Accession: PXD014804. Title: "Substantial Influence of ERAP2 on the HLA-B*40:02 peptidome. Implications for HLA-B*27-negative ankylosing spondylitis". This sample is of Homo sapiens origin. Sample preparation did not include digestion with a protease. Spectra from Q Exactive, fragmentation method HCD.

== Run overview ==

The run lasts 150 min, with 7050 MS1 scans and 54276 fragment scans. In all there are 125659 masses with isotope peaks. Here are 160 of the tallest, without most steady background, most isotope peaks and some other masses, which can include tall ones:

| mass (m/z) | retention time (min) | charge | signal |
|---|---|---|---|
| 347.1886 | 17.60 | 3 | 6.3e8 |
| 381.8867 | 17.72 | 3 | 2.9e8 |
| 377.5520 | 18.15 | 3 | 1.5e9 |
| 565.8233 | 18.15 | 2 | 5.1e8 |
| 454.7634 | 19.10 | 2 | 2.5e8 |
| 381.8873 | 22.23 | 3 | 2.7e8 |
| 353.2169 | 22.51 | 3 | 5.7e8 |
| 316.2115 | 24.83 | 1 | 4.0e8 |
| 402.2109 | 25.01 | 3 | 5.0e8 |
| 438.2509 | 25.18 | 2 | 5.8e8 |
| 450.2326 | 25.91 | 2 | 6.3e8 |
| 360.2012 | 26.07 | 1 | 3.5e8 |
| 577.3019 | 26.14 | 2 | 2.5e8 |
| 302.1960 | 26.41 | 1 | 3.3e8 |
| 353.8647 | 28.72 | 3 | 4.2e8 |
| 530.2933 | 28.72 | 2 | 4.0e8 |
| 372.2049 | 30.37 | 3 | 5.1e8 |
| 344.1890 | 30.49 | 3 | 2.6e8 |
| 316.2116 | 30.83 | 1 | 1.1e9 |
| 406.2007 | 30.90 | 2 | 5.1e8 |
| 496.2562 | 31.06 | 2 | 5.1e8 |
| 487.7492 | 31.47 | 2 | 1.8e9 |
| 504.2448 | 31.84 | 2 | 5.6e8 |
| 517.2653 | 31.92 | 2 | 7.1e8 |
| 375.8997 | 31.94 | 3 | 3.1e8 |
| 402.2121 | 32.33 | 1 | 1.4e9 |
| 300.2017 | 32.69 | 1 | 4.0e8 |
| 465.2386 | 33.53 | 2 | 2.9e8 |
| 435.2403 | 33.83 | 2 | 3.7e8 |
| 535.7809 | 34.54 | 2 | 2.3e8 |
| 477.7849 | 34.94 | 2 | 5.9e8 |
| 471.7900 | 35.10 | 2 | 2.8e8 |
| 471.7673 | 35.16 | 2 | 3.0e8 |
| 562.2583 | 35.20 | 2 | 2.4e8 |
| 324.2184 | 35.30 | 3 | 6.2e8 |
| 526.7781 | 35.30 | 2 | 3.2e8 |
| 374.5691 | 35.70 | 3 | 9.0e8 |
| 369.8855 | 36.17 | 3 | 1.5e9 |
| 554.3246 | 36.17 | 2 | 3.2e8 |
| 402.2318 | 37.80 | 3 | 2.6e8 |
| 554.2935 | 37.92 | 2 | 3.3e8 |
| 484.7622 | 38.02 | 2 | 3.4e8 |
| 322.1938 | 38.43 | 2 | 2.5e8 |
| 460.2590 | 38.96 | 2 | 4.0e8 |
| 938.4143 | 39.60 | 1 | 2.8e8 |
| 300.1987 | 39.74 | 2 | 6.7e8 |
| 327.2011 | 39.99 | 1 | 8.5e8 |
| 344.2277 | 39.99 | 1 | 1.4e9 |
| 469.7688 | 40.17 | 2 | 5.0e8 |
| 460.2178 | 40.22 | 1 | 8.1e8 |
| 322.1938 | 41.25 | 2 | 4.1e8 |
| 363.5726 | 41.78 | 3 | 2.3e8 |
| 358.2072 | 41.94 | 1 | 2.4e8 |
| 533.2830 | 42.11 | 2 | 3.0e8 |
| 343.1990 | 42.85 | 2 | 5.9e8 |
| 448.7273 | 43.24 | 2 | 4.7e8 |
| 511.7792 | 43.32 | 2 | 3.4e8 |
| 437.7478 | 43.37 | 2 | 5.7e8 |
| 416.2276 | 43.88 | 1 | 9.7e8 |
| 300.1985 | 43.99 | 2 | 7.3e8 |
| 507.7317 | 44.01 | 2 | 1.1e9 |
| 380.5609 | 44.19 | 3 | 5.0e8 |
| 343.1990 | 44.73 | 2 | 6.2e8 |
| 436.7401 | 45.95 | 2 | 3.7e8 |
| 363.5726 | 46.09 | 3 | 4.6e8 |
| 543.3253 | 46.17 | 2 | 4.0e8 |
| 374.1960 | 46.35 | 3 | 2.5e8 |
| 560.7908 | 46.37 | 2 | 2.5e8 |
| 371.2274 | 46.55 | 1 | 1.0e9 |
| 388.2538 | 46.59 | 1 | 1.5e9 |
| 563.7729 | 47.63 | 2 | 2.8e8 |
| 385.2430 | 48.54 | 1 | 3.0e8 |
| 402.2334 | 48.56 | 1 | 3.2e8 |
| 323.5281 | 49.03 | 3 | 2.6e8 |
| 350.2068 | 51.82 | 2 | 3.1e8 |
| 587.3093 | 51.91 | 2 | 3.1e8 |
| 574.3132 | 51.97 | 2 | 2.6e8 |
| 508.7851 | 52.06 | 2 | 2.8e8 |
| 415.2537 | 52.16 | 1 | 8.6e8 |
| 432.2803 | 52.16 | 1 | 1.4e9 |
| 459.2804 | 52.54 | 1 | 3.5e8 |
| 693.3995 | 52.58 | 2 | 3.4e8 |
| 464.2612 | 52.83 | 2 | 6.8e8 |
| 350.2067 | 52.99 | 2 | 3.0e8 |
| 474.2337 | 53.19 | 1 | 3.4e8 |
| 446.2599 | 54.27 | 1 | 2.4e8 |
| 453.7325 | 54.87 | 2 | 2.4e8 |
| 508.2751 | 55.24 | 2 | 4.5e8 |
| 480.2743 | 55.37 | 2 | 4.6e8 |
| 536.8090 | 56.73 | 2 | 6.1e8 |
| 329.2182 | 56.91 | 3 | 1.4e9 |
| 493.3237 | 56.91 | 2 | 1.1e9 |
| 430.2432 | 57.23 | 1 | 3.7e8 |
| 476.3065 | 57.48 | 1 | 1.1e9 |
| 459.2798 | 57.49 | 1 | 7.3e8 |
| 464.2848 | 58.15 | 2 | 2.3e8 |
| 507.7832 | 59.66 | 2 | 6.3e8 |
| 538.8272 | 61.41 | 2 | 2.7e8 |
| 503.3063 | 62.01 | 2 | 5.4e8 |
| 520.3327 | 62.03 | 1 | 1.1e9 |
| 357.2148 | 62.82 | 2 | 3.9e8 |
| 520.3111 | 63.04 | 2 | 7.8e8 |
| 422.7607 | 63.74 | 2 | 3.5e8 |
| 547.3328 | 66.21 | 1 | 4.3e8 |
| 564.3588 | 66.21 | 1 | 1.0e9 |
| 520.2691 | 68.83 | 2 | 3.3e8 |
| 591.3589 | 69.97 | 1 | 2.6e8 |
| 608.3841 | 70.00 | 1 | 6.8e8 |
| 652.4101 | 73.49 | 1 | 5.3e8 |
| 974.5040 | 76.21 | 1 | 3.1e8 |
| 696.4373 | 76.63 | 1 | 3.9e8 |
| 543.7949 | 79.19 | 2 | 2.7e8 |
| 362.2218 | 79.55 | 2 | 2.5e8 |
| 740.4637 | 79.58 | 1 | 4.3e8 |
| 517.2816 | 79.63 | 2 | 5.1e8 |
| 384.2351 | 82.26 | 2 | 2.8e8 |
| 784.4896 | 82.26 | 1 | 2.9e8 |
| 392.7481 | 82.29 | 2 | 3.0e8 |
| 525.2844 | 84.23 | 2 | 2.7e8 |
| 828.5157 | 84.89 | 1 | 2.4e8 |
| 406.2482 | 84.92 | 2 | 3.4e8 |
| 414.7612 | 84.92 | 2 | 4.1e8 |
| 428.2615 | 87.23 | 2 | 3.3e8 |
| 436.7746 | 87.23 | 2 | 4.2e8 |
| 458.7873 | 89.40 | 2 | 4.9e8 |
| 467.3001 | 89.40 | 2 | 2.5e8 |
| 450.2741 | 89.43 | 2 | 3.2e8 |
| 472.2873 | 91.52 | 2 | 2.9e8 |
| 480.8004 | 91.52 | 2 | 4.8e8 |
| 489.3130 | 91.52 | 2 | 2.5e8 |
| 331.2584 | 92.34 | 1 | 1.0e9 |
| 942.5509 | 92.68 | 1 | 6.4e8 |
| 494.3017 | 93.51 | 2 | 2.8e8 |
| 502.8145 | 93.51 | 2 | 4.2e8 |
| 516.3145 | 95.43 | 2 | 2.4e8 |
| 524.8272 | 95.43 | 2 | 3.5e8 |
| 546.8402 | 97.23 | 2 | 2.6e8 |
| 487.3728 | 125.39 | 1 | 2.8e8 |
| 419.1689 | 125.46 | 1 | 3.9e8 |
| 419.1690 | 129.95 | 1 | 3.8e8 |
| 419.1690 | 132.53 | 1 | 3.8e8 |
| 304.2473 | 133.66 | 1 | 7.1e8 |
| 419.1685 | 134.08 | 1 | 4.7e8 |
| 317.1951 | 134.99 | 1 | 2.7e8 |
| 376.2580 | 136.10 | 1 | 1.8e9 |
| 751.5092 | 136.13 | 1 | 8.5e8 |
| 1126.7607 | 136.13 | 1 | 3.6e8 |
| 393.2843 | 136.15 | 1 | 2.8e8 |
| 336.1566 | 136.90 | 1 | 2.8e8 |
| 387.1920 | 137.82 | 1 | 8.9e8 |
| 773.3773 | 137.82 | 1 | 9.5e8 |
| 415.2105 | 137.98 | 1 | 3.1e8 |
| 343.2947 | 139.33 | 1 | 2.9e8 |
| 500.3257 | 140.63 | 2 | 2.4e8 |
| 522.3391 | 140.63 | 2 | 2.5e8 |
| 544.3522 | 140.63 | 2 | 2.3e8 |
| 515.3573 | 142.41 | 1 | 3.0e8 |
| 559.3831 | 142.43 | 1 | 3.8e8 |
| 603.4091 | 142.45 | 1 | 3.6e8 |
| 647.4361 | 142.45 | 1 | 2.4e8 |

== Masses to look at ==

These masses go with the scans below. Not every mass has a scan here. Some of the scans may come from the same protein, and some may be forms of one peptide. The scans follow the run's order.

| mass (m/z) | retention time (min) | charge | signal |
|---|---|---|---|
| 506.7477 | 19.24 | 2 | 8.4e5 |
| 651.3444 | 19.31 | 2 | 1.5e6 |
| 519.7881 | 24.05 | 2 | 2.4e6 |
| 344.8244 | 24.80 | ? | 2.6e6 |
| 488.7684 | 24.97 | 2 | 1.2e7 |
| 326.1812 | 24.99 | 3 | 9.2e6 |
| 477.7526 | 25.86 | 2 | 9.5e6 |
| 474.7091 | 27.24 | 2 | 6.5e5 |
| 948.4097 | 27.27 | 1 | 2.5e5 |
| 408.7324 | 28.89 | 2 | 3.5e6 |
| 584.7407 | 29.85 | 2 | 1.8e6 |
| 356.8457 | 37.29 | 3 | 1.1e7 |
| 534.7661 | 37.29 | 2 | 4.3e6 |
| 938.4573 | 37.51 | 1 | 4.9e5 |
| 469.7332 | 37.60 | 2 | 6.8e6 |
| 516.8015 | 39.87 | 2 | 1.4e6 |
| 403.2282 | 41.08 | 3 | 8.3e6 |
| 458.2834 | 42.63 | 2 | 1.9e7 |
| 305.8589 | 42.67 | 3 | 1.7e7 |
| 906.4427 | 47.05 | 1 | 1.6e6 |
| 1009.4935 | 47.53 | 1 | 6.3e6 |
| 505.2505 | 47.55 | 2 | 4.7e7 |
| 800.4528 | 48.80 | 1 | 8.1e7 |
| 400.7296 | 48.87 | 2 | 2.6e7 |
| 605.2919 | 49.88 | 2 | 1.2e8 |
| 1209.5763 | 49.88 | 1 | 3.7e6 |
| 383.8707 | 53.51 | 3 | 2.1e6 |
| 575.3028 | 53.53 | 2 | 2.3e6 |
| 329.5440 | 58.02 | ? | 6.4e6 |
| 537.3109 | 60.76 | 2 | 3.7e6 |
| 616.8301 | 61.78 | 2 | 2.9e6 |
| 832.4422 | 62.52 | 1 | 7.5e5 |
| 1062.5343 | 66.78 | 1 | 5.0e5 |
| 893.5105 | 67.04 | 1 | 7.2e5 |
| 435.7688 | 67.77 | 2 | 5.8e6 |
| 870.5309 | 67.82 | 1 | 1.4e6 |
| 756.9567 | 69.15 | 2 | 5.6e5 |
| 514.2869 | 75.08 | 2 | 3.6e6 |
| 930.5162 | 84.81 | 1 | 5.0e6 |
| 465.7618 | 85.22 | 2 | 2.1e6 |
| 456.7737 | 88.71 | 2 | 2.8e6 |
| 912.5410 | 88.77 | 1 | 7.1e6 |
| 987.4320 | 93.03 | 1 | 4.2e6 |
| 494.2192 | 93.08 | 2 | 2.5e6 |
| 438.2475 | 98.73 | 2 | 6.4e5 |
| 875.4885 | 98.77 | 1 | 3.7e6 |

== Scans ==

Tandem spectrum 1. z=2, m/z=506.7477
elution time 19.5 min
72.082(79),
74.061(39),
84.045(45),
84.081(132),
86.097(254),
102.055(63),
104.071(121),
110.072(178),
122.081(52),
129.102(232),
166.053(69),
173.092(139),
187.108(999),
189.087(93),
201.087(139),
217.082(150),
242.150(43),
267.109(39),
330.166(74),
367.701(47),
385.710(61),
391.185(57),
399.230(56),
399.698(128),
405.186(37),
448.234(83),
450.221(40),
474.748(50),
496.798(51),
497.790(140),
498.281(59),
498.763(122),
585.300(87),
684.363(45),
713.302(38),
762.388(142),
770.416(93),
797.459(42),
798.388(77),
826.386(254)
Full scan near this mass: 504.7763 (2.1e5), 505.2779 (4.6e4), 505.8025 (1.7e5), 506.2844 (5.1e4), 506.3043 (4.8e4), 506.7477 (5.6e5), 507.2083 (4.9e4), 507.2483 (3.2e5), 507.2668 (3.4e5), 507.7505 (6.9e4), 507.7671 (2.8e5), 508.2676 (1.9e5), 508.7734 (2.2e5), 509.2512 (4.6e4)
Putative peptide: HEM(+15.99)KNGIPA
ID confidence: fairly high
Also possible: none close
Peak identities: E-H2O immonium 84.05 | K-NH3 immonium 84.08 | L/I immonium 86.10 | E immonium 102.06 | H immonium 110.07 | y2 187.11 | b2 267.11 | b7-NH3^2+ 405.19 | prec-CH4SO^2+ 474.75 | b6 713.30 | b7-CH4SO 762.39 | a7 798.39 | b7 826.39

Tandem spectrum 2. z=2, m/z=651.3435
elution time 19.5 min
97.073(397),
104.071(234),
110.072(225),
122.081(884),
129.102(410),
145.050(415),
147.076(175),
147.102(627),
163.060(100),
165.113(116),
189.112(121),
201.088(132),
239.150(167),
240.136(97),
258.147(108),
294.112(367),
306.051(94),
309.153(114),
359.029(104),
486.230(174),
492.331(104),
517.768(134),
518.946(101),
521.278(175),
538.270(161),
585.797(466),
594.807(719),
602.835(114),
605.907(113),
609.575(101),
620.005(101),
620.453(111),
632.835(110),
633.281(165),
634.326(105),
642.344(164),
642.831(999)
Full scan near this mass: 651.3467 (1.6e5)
Putative peptide: unidentified

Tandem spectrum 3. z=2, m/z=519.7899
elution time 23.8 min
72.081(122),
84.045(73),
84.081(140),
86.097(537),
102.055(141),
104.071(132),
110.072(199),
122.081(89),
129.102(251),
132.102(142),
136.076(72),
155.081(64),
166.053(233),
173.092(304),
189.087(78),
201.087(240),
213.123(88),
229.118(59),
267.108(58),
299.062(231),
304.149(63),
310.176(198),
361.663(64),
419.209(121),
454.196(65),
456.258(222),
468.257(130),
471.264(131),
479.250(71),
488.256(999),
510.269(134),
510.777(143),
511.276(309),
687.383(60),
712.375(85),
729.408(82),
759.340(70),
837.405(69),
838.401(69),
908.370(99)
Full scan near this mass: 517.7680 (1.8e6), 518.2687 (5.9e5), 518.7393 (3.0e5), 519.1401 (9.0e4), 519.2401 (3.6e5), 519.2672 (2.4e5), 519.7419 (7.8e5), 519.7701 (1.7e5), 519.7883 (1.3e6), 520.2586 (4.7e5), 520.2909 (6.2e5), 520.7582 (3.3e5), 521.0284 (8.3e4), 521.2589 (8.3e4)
Putative peptide: RESISRPPP
ID confidence: fairly high
Also possible: none close
Peak identities: E-H2O immonium 84.05 | L/I immonium 86.10 | E immonium 102.06 | y2 213.12 | y3 310.18 | b4-H2O 468.26 | prec-H2O^2+ 510.78 | prec-NH3^2+ 511.28 | b6-NH3 712.38 | b6 729.41

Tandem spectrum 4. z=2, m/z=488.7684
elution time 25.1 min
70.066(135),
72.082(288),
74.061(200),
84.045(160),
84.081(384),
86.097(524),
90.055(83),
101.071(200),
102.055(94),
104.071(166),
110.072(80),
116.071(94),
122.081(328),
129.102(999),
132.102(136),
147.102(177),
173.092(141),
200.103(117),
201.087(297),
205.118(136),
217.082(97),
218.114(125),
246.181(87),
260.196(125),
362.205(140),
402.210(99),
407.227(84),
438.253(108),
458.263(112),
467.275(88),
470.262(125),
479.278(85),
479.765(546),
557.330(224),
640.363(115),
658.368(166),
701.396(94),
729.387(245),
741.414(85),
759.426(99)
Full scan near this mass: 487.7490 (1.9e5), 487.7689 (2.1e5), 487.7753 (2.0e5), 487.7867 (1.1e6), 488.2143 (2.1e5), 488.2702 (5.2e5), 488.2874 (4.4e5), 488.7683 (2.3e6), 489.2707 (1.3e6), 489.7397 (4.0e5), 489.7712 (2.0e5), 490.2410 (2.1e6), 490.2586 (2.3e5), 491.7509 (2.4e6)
Putative peptide: KETVVTTQA
ID confidence: high
Also possible: none close
Peak identities: V immonium 72.08 | T immonium 74.06 | E-H2O immonium 84.05 | K-NH3 immonium 84.08 | y1 90.06 | Q immonium 101.07 | E immonium 102.06 | y2-H2O 200.10 | y2-NH3 201.09 | y2 218.11 | b4 458.26 | prec-H2O^2+ 479.77 | b5 557.33 | b6-H2O 640.36 | b7-H2O 741.41 | b7 759.43

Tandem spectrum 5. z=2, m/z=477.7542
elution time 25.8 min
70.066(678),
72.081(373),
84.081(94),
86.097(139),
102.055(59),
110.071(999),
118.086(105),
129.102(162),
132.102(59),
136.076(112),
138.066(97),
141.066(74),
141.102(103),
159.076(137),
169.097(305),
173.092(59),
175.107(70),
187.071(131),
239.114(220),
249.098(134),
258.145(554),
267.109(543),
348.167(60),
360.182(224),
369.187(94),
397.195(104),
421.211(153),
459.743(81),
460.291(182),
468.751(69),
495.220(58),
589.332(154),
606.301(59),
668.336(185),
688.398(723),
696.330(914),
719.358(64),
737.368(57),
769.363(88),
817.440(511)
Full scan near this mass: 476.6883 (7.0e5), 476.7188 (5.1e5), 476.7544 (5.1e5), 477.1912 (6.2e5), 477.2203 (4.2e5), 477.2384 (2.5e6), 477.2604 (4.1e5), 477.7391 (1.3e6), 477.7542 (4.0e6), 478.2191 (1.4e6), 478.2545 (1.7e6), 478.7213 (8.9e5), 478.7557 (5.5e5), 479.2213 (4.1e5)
Putative peptide: HEVETRAL
ID confidence: high
Also possible: none close
Peak identities: V immonium 72.08 | L/I immonium 86.10 | E immonium 102.06 | H immonium 110.07 | y1 132.10 | a2 239.11 | b2-H2O 249.10 | b2 267.11 | b3-H2O 348.17 | y4 460.29 | prec-H2O^2+ 468.75 | b4 495.22 | y5 589.33 | y6 688.40 | y7 817.44

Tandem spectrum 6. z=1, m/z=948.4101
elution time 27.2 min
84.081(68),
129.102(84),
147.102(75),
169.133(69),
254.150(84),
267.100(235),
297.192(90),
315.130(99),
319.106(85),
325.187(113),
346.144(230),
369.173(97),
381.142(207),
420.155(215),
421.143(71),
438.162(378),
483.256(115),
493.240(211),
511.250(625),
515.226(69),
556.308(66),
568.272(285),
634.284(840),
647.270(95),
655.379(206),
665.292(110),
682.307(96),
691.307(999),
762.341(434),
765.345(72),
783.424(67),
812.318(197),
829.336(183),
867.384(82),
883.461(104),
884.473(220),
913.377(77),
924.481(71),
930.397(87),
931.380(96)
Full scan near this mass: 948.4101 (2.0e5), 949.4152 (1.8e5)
Putative peptide: GEAGPVGNM(+15.99)T
ID confidence: high
Also possible: none close
Peak identities: internal GPV 254.15 | y2 267.10 | b4 315.13 | internal GNM(+15.99) 319.11 | internal AGPV 325.19 | y3 381.14 | y4-H2O 420.16 | y4 438.16 | a6 483.26 | b6-H2O 493.24 | b6 511.25 | internal PVGNM(+15.99) 515.23 | b7 568.27 | y6 634.28 | b8-NH3 665.29 | b8 682.31 | y7 691.31 | y8 762.34 | b9-CH4SO 765.35 | b9-NH3 812.32 | b9 829.34 | prec-H2O 930.40 | prec-NH3 931.38

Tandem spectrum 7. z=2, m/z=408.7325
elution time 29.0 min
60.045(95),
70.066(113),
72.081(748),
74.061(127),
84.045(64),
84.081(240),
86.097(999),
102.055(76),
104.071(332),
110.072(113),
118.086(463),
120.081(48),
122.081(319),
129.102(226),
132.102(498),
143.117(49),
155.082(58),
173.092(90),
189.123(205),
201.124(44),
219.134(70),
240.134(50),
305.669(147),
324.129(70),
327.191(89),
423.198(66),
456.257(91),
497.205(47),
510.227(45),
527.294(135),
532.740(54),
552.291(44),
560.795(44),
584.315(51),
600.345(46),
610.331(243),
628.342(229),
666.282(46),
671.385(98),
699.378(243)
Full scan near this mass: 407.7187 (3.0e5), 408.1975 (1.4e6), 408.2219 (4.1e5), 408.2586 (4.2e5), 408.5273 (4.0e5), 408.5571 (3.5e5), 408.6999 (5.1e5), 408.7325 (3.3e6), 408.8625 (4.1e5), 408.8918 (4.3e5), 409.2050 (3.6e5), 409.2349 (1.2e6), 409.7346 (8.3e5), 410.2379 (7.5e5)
Putative peptide: REAVATAV
ID confidence: high
Also possible: none close
Peak identities: V immonium 72.08 | T immonium 74.06 | E-H2O immonium 84.05 | E immonium 102.06 | y1 118.09 | y2 189.12 | b6-H2O^2+ 305.67 | b4 456.26 | b5 527.29 | a6 600.35 | b6-H2O 610.33 | b6 628.34 | a7 671.39 | b7 699.38

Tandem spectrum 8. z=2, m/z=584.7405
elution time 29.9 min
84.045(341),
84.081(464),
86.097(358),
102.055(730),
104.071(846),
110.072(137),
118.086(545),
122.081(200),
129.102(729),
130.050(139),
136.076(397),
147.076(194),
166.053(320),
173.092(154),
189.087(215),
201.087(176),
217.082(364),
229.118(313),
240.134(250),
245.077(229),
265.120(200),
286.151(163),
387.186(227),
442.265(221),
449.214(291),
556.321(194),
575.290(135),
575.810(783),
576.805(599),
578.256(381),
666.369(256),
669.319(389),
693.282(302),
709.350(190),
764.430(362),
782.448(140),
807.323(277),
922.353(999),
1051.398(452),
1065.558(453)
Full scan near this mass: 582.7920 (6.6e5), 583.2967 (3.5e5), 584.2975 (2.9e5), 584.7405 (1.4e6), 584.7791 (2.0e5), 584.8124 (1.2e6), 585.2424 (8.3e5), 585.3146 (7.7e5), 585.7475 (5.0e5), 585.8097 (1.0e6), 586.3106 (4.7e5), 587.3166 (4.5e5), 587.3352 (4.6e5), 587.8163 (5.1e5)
Putative peptide: REYEDNDEV
ID confidence: high
Also possible: none close
Peak identities: E-H2O immonium 84.05 | E immonium 102.06 | y1 118.09 | Y immonium 136.08 | y2-H2O 229.12 | b2 286.15 | b3 449.21 | b4 578.26 | b5 693.28 | b6 807.32 | b7 922.35 | b8 1051.40

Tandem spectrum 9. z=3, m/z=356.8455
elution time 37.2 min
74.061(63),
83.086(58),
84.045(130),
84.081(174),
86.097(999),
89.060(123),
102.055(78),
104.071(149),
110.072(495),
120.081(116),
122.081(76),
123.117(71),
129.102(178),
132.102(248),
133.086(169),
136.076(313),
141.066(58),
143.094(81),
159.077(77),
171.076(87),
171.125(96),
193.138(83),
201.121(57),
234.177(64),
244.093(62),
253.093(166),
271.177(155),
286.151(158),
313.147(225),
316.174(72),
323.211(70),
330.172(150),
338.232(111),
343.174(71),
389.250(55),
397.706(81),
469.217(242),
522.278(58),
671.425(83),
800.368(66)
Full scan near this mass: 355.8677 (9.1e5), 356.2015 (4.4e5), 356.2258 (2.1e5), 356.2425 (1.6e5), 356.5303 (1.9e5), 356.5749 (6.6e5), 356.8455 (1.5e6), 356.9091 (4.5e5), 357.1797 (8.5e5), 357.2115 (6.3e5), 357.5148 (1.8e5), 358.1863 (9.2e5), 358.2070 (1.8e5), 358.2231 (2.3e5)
Putative peptide: HDIRHYDL
ID confidence: fairly high
Also possible: none close
Peak identities: L/I immonium 86.10 | H immonium 110.07 | y1 132.10 | Y immonium 136.08 | b2 253.09 | b5^2+ 330.17 | y5-H2O^2+ 343.17 | b7^2+ 469.22 | b4 522.28

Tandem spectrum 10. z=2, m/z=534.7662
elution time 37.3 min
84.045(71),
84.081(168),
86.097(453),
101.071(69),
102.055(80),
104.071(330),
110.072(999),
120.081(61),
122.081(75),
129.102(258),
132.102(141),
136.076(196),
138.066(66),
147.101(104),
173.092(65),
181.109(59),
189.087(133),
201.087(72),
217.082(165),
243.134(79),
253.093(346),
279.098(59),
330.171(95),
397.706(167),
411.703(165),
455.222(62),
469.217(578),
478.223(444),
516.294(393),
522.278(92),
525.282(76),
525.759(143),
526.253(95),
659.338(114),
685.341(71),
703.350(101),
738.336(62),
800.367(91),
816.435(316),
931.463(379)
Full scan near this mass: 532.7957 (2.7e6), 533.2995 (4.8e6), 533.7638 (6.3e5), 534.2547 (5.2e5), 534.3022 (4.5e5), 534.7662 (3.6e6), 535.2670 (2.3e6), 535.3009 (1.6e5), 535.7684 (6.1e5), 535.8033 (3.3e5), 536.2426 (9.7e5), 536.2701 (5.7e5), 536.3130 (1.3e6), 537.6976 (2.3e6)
The same neutral mass as scan 9, in a different charge state and at about the same time. Recurring here: that scan's b2, b4, b5^2+, b7^2+ and y1.
Putative peptide: HDIRHYDL
ID confidence: high
Also possible: none close
Peak identities: L/I immonium 86.10 | H immonium 110.07 | y1 132.10 | Y immonium 136.08 | b2 253.09 | internal YD 279.10 | b5^2+ 330.17 | b6^2+ 411.70 | b7^2+ 469.22 | b4 522.28 | prec-H2O^2+ 525.76 | prec-NH3^2+ 526.25 | b5 659.34 | y5-H2O 685.34 | y5 703.35 | y6 816.44 | y7 931.46

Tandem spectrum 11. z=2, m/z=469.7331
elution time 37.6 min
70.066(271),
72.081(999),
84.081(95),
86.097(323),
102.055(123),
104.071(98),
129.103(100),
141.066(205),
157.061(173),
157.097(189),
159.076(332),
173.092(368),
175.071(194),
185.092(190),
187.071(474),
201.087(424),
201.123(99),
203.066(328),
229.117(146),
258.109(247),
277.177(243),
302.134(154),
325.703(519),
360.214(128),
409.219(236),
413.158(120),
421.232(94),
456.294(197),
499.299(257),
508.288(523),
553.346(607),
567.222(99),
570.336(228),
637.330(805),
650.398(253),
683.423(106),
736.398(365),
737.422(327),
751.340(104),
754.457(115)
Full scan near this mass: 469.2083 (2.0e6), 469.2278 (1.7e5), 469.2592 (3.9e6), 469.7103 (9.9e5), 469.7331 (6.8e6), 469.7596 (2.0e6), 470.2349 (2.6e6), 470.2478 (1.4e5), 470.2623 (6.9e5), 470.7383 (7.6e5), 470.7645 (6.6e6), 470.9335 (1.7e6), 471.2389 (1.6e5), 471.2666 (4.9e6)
Putative peptide: SDVEVYRA
ID confidence: high
Also possible: none close
Peak identities: V immonium 72.08 | E immonium 102.06 | a2 175.07 | b2 203.07 | b3 302.13 | y3 409.22 | y4 508.29 | y5 637.33 | y6 736.40

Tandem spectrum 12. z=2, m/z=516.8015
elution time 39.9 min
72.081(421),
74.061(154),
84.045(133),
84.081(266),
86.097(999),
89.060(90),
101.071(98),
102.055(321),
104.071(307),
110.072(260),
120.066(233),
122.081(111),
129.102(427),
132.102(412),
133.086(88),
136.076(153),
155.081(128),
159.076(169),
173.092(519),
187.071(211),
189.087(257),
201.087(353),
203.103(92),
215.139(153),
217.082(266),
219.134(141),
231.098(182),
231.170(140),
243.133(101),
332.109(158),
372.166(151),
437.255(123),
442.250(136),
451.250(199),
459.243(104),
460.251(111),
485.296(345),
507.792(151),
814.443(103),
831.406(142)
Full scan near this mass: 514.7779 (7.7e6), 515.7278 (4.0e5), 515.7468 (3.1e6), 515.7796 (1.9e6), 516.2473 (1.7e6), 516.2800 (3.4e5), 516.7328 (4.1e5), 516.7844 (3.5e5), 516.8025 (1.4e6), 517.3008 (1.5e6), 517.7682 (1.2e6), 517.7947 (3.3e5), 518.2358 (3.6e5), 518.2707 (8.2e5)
Putative peptide: SEDLKTKVL
ID confidence: low
Also possible: TIATLSSQVI - very low
The evidence is split between these peptides.
Peak identities (top candidate): V immonium 72.08 | T immonium 74.06 | E-H2O immonium 84.05 | K-NH3 immonium 84.08 | L/I immonium 86.10 | E immonium 102.06 | y1 132.10 | a2 189.09 | b2 217.08 | y2 231.17 | b3 332.11 | b8-H2O^2+ 442.25 | b8^2+ 451.25 | prec-H2O^2+ 507.79

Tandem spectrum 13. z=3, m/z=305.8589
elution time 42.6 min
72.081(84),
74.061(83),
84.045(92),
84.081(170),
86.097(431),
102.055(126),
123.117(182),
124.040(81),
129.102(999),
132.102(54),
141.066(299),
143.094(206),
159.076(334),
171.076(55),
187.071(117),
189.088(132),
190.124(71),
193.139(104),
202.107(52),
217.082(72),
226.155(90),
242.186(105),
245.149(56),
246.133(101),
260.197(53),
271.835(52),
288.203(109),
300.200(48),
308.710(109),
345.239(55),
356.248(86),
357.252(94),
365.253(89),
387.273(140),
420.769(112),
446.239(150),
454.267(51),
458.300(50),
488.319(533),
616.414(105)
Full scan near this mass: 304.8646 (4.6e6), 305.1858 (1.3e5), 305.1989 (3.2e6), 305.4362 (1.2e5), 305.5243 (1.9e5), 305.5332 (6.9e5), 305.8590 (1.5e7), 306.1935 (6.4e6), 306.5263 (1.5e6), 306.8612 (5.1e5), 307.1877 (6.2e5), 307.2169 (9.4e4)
Putative peptide: GELKTVRL
ID confidence: high
Also possible: none close
Peak identities: V immonium 72.08 | T immonium 74.06 | E-H2O immonium 84.05 | K-NH3 immonium 84.08 | L/I immonium 86.10 | E immonium 102.06 | y1 132.10 | a2 159.08 | b2 187.07 | y2 288.20 | y5-NH3^2+ 300.20 | y5^2+ 308.71 | y6-H2O^2+ 356.25 | y6^2+ 365.25 | y3 387.27 | y7-H2O^2+ 420.77 | y4 488.32 | y5 616.41

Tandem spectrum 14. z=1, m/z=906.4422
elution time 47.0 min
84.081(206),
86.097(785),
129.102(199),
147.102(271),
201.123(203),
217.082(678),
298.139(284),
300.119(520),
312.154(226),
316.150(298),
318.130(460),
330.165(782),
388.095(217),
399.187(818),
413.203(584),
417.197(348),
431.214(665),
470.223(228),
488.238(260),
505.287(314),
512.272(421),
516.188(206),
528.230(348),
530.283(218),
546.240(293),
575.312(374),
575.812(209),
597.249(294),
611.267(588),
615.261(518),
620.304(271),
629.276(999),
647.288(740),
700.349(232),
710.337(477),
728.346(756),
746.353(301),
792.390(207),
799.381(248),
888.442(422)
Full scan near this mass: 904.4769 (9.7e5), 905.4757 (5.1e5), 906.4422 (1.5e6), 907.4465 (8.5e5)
Putative peptide: SEITDTVAA
ID confidence: high
Also possible: none close
Peak identities: L/I immonium 86.10 | internal TV 201.12 | b2 217.08 | internal DTV-H2O 298.14 | internal TDT-H2O 300.12 | internal DTV 316.15 | internal TDT 318.13 | b3 330.17 | b4-H2O 413.20 | internal TDTV 417.20 | b4 431.21 | b5-H2O 528.23 | b5 546.24 | b6-H2O 629.28 | b6 647.29 | b7-H2O 728.35 | b7 746.35 | b8-H2O 799.38

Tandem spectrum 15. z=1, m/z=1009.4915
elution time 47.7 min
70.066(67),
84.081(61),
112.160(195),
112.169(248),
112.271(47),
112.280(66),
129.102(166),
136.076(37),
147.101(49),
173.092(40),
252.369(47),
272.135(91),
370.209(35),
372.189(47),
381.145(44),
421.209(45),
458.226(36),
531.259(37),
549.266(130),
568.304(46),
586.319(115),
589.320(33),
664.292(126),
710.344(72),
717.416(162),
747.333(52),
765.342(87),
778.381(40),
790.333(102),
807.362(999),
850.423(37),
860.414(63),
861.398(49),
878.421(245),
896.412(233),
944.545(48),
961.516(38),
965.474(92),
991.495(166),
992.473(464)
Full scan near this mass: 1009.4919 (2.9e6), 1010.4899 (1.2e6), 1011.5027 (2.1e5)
Putative peptide: RDVYTGDAL
ID confidence: fairly high
Also possible: none close
Peak identities: Y immonium 136.08 | b2 272.14 | internal VYTG 421.21 | y5-H2O 458.23 | b7-NH3 790.33 | b7 807.36 | prec-H2O 991.50 | prec-NH3 992.47

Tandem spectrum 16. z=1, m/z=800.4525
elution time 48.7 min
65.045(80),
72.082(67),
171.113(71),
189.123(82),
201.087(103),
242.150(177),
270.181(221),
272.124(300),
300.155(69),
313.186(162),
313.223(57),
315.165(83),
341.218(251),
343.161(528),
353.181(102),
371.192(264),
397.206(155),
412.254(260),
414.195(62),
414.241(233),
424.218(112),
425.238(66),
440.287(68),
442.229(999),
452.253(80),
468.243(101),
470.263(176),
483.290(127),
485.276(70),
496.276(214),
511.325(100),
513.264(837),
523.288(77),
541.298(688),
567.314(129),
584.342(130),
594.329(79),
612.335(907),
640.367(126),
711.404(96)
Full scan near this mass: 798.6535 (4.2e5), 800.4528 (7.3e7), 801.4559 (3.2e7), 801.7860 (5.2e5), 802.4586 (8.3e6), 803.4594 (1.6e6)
Putative peptide: AEAAVVAVA
ID confidence: fairly high
Also possible: AEVAAAVVA - very low
The evidence is split between these peptides.
Peak identities (top candidate): V immonium 72.08 | y2-H2O 171.11 | y2 189.12 | b2 201.09 | y3-H2O 242.15 | internal AVV 270.18 | b3 272.12 | a4 315.17 | y4-H2O 341.22 | b4 343.16 | internal EAAV 371.19 | b5-H2O 424.22 | b5 442.23 | b6-H2O 523.29 | b6 541.30 | a7 584.34 | b7-H2O 594.33 | b7 612.34 | b8 711.40

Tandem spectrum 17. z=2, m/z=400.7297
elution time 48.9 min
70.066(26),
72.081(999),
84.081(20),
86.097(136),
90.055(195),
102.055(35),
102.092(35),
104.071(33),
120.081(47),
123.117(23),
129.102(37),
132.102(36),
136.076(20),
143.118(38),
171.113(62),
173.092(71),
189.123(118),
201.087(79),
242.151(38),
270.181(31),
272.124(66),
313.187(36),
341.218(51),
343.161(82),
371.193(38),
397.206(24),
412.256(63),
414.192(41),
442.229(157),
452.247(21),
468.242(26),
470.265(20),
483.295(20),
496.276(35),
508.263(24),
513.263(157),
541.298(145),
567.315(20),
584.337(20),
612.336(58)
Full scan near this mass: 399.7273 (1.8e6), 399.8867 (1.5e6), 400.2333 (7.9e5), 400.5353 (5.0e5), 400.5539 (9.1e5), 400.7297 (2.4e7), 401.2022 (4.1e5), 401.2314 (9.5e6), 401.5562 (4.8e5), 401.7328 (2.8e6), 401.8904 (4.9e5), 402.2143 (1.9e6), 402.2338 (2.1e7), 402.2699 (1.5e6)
The same neutral mass as scan 16, in a different charge state and at about the same time. Shared peaks include that scan's b2, b3, b4, b5, b6, b7 and y2.
Putative peptide: AEAAVVAVA
ID confidence: fairly high
Also possible: ALGVAEAVA - very low; LQEAAVVA - very low
The evidence is split between these peptides.
Peak identities (top candidate): V immonium 72.08 | y1 90.06 | E immonium 102.06 | y2-H2O 171.11 | a2 173.09 | y2 189.12 | b2 201.09 | y3-H2O 242.15 | internal AVV 270.18 | b3 272.12 | y4-H2O 341.22 | b4 343.16 | internal EAAV 371.19 | b5 442.23 | b6 541.30 | a7 584.34 | b7 612.34

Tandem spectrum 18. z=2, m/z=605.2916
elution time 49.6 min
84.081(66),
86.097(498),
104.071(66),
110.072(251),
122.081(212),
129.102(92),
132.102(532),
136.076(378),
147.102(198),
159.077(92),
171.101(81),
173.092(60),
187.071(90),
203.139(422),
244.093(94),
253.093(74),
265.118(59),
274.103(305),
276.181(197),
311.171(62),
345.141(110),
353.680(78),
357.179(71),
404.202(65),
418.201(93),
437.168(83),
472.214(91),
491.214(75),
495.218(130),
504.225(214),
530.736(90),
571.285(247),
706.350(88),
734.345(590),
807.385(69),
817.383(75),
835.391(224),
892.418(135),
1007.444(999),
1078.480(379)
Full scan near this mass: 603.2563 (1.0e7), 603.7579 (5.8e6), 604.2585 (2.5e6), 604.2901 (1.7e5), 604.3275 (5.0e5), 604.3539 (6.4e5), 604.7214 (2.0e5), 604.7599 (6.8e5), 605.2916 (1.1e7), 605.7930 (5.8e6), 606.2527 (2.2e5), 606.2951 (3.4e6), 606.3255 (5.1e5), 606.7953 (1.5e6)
Putative peptide: AERDVYTGDAL
ID confidence: high
Also possible: none close
Peak identities: L/I immonium 86.10 | y1 132.10 | Y immonium 136.08 | internal TG 159.08 | a2 173.09 | internal DA 187.07 | y2 203.14 | internal GDA 244.09 | internal YT 265.12 | internal TGD 274.10 | internal TGDA 345.14 | y4-H2O 357.18 | b7^2+ 418.20 | internal YTGD 437.17 | b4 472.21 | b9-H2O^2+ 495.22 | b9^2+ 504.23 | b10-H2O^2+ 530.74 | b5 571.29 | a6 706.35 | b6 734.35 | b7-H2O 817.38 | b7 835.39 | b8 892.42 | b9 1007.44 | b10 1078.48

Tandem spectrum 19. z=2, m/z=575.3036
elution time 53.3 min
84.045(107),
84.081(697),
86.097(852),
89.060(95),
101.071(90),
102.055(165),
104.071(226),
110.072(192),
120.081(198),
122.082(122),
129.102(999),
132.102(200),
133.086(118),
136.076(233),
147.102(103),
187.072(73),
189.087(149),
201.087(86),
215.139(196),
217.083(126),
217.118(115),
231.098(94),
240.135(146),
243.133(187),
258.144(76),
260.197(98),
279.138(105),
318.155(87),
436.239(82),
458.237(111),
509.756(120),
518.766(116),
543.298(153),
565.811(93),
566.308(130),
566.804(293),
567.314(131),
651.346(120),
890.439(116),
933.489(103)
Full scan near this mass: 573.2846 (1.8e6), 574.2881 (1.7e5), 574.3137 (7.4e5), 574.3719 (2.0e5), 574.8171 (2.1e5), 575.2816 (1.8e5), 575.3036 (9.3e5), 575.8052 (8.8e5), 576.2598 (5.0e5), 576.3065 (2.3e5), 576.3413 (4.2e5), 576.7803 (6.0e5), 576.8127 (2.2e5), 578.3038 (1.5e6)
Putative peptide: KESYILHM(+15.99)I
ID confidence: fairly high
Also possible: none close
Peak identities: E-H2O immonium 84.05 | K-NH3 immonium 84.08 | L/I immonium 86.10 | E immonium 102.06 | H immonium 110.07 | y1 132.10 | Y immonium 136.08 | y2-CH4SO 215.14 | b2-H2O 240.14 | b2 258.14 | y2 279.14 | b7^2+ 436.24 | b8^2+ 509.76

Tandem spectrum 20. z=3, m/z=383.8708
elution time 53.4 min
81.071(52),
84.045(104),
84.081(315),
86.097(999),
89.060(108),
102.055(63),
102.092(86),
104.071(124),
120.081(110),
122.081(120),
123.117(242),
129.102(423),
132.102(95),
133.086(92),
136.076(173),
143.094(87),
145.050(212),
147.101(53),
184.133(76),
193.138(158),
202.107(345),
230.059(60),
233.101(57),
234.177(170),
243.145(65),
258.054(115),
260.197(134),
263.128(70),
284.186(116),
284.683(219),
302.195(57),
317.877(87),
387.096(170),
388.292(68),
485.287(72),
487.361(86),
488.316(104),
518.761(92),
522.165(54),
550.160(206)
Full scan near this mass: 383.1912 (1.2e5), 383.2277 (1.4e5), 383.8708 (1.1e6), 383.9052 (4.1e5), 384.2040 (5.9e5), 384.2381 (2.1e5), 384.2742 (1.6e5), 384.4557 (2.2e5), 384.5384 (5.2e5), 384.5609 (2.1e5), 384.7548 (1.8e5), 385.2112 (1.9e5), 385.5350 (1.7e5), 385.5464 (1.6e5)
Putative peptide: unassigned

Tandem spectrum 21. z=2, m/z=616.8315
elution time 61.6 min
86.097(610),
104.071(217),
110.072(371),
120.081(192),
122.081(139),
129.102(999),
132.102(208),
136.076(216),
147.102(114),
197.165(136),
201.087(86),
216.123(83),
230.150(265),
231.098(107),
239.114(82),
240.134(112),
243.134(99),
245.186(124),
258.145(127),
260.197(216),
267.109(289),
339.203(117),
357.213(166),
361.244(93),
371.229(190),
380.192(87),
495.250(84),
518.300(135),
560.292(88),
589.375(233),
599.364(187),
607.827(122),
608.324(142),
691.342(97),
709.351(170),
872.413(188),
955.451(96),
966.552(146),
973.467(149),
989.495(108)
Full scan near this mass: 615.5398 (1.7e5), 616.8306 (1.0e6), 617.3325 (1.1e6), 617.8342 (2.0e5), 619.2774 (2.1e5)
Putative peptide: HEIESLYTKL
ID confidence: high
Also possible: none close
Peak identities: L/I immonium 86.10 | H immonium 110.07 | y1 132.10 | Y immonium 136.08 | internal TK 230.15 | a2 239.11 | internal EI 243.13 | y2 260.20 | b2 267.11 | y3 361.24 | b3 380.19 | prec-H2O^2+ 607.83 | prec-H2O^2+ isotope 608.32 | b6-H2O 691.34 | b6 709.35 | b7 872.41 | b8-H2O 955.45 | y8 966.55 | b8 973.47

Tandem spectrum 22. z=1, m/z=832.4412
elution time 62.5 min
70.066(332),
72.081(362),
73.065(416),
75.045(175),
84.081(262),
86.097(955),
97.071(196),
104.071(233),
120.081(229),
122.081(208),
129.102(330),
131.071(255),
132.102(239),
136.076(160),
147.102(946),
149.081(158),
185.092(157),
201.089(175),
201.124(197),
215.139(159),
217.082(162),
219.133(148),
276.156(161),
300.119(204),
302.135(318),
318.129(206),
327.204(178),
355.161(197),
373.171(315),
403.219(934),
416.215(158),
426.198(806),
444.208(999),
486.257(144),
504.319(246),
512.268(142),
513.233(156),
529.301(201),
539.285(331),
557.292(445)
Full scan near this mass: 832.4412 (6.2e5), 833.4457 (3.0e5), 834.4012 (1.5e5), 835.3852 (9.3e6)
Putative peptide: TEAAAISGL
ID confidence: high
Also possible: none close
Peak identities: L/I immonium 86.10 | y1 132.10 | y3 276.16 | b3 302.14 | internal AAAI 327.20 | b4-H2O 355.16 | b4 373.17 | a5 416.22 | b5-H2O 426.20 | b5 444.21 | a6 529.30 | b6-H2O 539.29 | b6 557.29

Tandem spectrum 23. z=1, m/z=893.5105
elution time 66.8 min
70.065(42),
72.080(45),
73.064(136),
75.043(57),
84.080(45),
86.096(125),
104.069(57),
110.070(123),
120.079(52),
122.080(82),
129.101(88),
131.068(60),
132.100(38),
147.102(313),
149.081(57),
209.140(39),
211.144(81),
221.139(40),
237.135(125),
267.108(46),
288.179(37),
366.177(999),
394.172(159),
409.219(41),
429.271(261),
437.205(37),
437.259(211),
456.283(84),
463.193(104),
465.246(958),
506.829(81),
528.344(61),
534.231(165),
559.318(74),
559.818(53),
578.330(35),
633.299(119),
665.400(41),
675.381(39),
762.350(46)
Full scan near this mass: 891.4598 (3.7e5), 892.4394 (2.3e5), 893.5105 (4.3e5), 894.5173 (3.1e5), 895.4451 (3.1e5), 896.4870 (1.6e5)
Putative peptide: VEHVPLSL
ID confidence: high
Also possible: none close
Peak identities: P immonium 70.07 | V immonium 72.08 | L/I immonium 86.10 | H immonium 110.07 | y1 132.10 | internal HV-CO 209.14 | internal PL 211.14 | internal HV 237.14 | internal EH 267.11 | b3 366.18 | y4 429.27 | b4 465.25 | y5 528.34 | y6 665.40 | b6 675.38

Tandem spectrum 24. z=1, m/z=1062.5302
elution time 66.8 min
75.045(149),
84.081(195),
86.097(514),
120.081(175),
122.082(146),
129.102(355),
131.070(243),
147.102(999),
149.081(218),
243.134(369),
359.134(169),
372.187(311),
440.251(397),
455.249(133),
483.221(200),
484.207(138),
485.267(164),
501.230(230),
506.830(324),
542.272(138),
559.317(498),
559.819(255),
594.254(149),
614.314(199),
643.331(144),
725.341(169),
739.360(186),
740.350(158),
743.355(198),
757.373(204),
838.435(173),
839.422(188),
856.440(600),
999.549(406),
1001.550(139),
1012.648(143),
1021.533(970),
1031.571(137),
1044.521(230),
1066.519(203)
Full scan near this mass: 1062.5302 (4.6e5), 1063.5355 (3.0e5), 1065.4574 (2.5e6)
Putative peptide: LEIEGTNVST
ID confidence: high
Also possible: none close
Peak identities: L/I immonium 86.10 | b2 243.13 | internal GTNV 372.19 | b4 485.27 | b6 643.33 | b7-H2O 739.36 | b7-NH3 740.35 | b7 757.37 | b8-H2O 838.44 | b8-NH3 839.42 | b8 856.44 | prec-H2O 1044.52

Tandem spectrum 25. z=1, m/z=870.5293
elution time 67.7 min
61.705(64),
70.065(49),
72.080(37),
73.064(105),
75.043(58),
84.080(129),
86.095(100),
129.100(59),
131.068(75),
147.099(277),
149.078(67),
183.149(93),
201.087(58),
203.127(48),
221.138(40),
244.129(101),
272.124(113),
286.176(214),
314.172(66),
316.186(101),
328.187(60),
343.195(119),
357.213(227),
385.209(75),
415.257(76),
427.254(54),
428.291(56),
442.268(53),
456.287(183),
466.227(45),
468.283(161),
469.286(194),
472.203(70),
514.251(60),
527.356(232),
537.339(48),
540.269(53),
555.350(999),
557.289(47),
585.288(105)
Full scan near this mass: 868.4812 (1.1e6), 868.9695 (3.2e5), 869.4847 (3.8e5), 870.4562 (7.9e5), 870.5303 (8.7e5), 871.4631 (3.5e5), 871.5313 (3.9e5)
Putative peptide: KDIVVPSL
ID confidence: high
Also possible: none close
Peak identities: P immonium 70.07 | V immonium 72.08 | K-NH3 immonium 84.08 | L/I immonium 86.10 | b2 244.13 | y3 316.19 | internal DIV 328.19 | b3 357.21 | y4 415.26 | internal DIVV 427.25 | a5 527.36 | b5-H2O 537.34 | b5 555.35

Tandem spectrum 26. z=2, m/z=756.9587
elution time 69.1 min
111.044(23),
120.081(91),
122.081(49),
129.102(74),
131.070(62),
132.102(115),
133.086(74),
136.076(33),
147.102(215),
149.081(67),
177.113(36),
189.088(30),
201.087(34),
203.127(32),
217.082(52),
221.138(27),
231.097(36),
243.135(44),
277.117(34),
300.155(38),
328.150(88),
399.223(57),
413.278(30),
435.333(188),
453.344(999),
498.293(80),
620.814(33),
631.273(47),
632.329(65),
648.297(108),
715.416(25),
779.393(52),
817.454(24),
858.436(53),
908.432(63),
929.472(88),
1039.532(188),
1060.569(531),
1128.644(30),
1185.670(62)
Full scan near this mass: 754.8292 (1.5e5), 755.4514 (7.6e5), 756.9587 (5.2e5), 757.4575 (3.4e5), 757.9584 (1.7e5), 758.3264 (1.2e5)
Putative peptide: unidentified

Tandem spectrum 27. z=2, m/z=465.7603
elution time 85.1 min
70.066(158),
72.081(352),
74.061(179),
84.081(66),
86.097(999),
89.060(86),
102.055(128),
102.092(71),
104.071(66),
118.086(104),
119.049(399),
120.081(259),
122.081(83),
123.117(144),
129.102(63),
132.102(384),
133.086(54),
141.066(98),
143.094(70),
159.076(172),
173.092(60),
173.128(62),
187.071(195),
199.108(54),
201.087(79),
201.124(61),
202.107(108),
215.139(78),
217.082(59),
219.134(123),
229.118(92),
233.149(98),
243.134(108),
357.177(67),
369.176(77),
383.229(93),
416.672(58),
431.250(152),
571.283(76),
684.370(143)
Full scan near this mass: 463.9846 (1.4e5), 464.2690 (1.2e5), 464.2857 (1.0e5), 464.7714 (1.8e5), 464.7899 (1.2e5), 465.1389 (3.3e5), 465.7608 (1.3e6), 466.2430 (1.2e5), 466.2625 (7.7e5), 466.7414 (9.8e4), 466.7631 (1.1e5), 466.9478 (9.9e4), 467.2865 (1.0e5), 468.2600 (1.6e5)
Putative peptide: GESILPTTL
ID confidence: fairly high
Also possible: none close
Peak identities: P immonium 70.07 | T immonium 74.06 | L/I immonium 86.10 | E immonium 102.06 | y1 132.10 | a2 159.08 | internal SI-CO 173.13 | b2 187.07 | internal PT 199.11 | internal SI 201.12 | y2-H2O 215.14 | internal ES 217.08 | y2 233.15 | b4-H2O 369.18 | y4 431.25

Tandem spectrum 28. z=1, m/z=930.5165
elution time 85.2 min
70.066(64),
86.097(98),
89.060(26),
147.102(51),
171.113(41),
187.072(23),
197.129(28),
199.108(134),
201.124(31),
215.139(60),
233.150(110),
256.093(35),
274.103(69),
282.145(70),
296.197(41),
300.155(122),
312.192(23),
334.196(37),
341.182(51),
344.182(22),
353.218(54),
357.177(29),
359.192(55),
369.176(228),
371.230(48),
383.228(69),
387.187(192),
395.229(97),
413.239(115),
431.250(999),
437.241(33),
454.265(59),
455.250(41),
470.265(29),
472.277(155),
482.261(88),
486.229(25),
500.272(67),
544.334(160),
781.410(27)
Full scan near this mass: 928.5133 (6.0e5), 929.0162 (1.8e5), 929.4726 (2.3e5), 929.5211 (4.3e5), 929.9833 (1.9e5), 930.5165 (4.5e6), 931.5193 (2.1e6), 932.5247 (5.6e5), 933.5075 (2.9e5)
Same neutral mass as scan 27, in a different charge state and at about the same time. The peaks in common include that scan's b2, y2 and y4.
Putative peptide: GESILPTTL
ID confidence: high
Also possible: none close
Peak identities: P immonium 70.07 | L/I immonium 86.10 | internal PT-CO 171.11 | b2 187.07 | internal PT 199.11 | internal SI 201.12 | y2-H2O 215.14 | y2 233.15 | b3 274.10 | internal PTT-H2O 282.15 | internal PTT 300.16 | internal LPT 312.19 | y3 334.20 | a4 359.19 | b4-H2O 369.18 | b4 387.19 | y4-H2O 413.24 | y4 431.25 | a5 472.28 | b5-H2O 482.26 | b5 500.27 | y5 544.33 | b8-H2O 781.41

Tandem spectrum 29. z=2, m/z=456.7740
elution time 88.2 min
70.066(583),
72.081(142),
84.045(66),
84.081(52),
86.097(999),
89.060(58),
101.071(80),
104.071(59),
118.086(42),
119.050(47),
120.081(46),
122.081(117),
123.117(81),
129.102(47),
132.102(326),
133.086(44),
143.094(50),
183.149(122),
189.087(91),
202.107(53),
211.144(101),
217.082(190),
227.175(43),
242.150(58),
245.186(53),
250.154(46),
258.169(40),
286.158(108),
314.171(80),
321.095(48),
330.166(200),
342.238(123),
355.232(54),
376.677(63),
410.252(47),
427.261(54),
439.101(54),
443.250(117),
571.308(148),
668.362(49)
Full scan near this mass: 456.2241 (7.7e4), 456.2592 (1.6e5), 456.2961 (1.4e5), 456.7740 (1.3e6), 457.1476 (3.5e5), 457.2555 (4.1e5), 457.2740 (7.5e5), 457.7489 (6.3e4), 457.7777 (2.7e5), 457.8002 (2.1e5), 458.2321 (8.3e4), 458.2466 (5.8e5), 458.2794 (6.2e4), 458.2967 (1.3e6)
Putative peptide: SEIIQPLL
ID confidence: high
Also possible: none close
Peak identities: P immonium 70.07 | E-H2O immonium 84.05 | L/I immonium 86.10 | Q immonium 101.07 | y1 132.10 | internal PL-CO 183.15 | a2 189.09 | internal PL 211.14 | b2 217.08 | y2-H2O 227.18 | internal IQ 242.15 | y2 245.19 | b3 330.17 | y3 342.24 | internal IIQ 355.23 | b4 443.25 | b5 571.31 | b6 668.36

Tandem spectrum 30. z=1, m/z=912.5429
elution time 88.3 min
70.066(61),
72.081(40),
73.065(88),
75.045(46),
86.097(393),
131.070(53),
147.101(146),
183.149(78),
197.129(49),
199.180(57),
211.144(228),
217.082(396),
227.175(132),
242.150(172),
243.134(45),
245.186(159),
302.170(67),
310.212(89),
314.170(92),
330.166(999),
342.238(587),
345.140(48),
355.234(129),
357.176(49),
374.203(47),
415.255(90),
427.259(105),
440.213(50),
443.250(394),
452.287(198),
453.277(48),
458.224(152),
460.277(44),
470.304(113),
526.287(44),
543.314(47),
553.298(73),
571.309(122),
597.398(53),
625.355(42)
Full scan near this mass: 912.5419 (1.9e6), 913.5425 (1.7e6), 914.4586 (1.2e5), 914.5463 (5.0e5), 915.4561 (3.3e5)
Same neutral mass as scan 29, at another charge and at about the same time. Shared peaks include that scan's b2, b3, b4, b5, y2 and y3.
Putative peptide: SEIIQPLL
ID confidence: high
Also possible: none close
Peak identities: P immonium 70.07 | L/I immonium 86.10 | internal PL-CO 183.15 | internal PL 211.14 | b2 217.08 | y2-H2O 227.18 | internal IQ 242.15 | internal EI 243.13 | y2 245.19 | a3 302.17 | b3 330.17 | y3 342.24 | internal IIQ 355.23 | a4 415.26 | b4 443.25 | y4-H2O 452.29 | a5 543.31 | b5-H2O 553.30 | b5 571.31

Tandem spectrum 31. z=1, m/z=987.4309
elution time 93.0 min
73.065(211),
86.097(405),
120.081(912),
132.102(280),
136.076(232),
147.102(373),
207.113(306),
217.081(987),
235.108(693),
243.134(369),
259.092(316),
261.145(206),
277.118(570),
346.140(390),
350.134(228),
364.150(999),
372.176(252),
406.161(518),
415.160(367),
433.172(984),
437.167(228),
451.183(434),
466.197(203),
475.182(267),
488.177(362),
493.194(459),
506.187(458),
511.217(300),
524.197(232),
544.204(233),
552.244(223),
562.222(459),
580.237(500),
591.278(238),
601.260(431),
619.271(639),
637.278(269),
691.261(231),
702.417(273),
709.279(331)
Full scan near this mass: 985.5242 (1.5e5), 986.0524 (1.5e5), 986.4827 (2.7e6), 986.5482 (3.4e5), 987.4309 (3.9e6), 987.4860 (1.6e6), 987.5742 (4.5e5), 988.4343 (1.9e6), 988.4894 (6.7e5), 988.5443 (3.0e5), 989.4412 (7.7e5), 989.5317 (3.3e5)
Putative peptide: SEFSFEEL
ID confidence: high
Also possible: none close
Peak identities: L/I immonium 86.10 | F immonium 120.08 | y1 132.10 | b2 217.08 | y2-H2O 243.13 | y2 261.15 | b3 364.15 | y3-H2O 372.18 | internal FEE 406.16 | b4-H2O 433.17 | b4 451.18 | internal SFEE 493.19 | internal EFSF 511.22 | b5-H2O 580.24 | b6-H2O 709.28

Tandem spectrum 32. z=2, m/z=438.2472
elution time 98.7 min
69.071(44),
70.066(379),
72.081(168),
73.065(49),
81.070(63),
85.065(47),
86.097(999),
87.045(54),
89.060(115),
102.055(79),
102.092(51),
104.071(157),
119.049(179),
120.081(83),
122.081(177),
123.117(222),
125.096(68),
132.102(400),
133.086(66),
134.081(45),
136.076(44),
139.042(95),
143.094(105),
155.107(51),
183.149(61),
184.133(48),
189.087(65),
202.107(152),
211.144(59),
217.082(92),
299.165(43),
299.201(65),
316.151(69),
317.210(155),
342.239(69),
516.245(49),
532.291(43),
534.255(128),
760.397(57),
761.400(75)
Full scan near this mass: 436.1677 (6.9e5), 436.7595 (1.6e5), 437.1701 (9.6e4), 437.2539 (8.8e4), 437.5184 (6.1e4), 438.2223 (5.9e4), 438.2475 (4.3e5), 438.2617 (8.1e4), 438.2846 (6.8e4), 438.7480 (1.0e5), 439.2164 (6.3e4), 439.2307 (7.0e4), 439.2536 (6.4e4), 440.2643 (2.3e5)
Putative peptide: SEVFAPLL
ID confidence: fairly high
Also possible: none close
Peak identities: P immonium 70.07 | V immonium 72.08 | L/I immonium 86.10 | E immonium 102.06 | F immonium 120.08 | y1 132.10 | internal PL-CO 183.15 | a2 189.09 | internal PL 211.14 | b2 217.08 | b3 316.15 | y3 342.24 | b5-H2O 516.25 | b5 534.26

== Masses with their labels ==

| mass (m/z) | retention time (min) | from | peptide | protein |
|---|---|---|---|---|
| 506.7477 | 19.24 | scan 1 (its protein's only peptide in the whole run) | HEM(+15.99)KNGIPA | LYPLA2 (rests on one peptide) |
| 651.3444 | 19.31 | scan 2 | unlabelled | - |
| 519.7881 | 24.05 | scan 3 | RESISRPPP | SCAF8 |
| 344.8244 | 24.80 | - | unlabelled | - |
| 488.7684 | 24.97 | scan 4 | KETVVTTQA | SCAF8 |
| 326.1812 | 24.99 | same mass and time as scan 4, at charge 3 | KETVVTTQA | SCAF8 |
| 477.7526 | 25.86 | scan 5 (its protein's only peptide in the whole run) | HEVETRAL | CEP250 (rests on one peptide) |
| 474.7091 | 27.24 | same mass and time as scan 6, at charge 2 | GEAGPVGNM(+15.99)T | GTF3C2 |
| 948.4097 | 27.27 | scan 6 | GEAGPVGNM(+15.99)T | GTF3C2 |
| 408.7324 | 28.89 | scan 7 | REAVATAV | EXOC3 |
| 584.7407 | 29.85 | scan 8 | REYEDNDEV | CPSF3 |
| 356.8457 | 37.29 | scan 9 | HDIRHYDL | MOV10 |
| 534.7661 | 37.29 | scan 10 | HDIRHYDL | MOV10 |
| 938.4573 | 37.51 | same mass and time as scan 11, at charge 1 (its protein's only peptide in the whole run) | SDVEVYRA | HLA-DQB1 (rests on one peptide) |
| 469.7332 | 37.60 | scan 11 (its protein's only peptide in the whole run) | SDVEVYRA | HLA-DQB1 (rests on one peptide) |
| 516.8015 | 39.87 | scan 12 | SEDLKTKVL (uncertain) | EXOC3, if the peptide is right |
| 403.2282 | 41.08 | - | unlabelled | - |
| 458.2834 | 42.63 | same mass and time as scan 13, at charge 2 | GELKTVRL | RBM19 |
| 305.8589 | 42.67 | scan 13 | GELKTVRL | RBM19 |
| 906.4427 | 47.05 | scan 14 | SEITDTVAA | WNK1 |
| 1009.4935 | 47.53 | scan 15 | RDVYTGDAL | PSMB1 |
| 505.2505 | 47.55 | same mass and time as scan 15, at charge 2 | RDVYTGDAL | PSMB1 |
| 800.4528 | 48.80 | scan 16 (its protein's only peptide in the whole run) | AEAAVVAVA | SELENOH (rests on one peptide) |
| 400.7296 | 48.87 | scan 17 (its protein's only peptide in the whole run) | AEAAVVAVA | SELENOH (rests on one peptide) |
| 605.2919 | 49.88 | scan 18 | AERDVYTGDAL | PSMB1 |
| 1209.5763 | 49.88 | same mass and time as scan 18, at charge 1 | AERDVYTGDAL | PSMB1 |
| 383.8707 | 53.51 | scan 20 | unlabelled | - |
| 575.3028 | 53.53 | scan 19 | KESYILHM(+15.99)I | ABHD3 |
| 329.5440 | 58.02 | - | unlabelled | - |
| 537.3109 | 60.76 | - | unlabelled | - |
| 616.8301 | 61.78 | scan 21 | HEIESLYTKL | WNK1 |
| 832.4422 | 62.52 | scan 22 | TEAAAISGL | HEATR5B |
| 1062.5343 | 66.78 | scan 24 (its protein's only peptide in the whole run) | LEIEGTNVST | CFAP20 (rests on one peptide) |
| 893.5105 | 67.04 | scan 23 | VEHVPLSL | PSMB1 |
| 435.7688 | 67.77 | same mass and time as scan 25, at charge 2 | KDIVVPSL | EXOC3 |
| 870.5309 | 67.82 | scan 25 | KDIVVPSL | EXOC3 |
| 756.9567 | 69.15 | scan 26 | unlabelled | - |
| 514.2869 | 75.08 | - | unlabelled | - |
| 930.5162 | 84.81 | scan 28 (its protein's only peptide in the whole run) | GESILPTTL | SLC2A1 (rests on one peptide) |
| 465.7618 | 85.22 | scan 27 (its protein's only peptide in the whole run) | GESILPTTL | SLC2A1 (rests on one peptide) |
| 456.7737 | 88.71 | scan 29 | SEIIQPLL | SCAF8 |
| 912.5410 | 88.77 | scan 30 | SEIIQPLL | SCAF8 |
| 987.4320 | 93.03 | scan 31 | SEFSFEEL | BUB1 |
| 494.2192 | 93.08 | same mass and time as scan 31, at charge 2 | SEFSFEEL | BUB1 |
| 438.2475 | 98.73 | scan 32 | SEVFAPLL | E2F4 |
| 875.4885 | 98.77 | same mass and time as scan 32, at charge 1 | SEVFAPLL | E2F4 |

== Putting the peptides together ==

- Scans 3, 4, 29 and 30: 3 peptides of SR-related and CTD-associated factor 8 (SCAF8, Q9UPN6). These scans cover residues 125-132, 623-631 and 1024-1032 of its 1271 residues.
- Scans 7 and 25: 2 peptides of Exocyst complex component 3 (EXOC3, O60645). These scans cover residues 6-13 and 731-738 of its 745 residues. Scan 12 may belong here too.
- Scans 14 and 21: 2 peptides of Serine/threonine-protein kinase WNK1 (WNK1, Q9H4A3). These scans cover residues 1276-1284 and 2096-2105 of its 2382 residues.
- Scans 15, 18 and 23: 3 peptides of Proteasome subunit beta type-1 (PSMB1, P20618). These scans cover residues 189-196 and 211-221 of its 241 residues.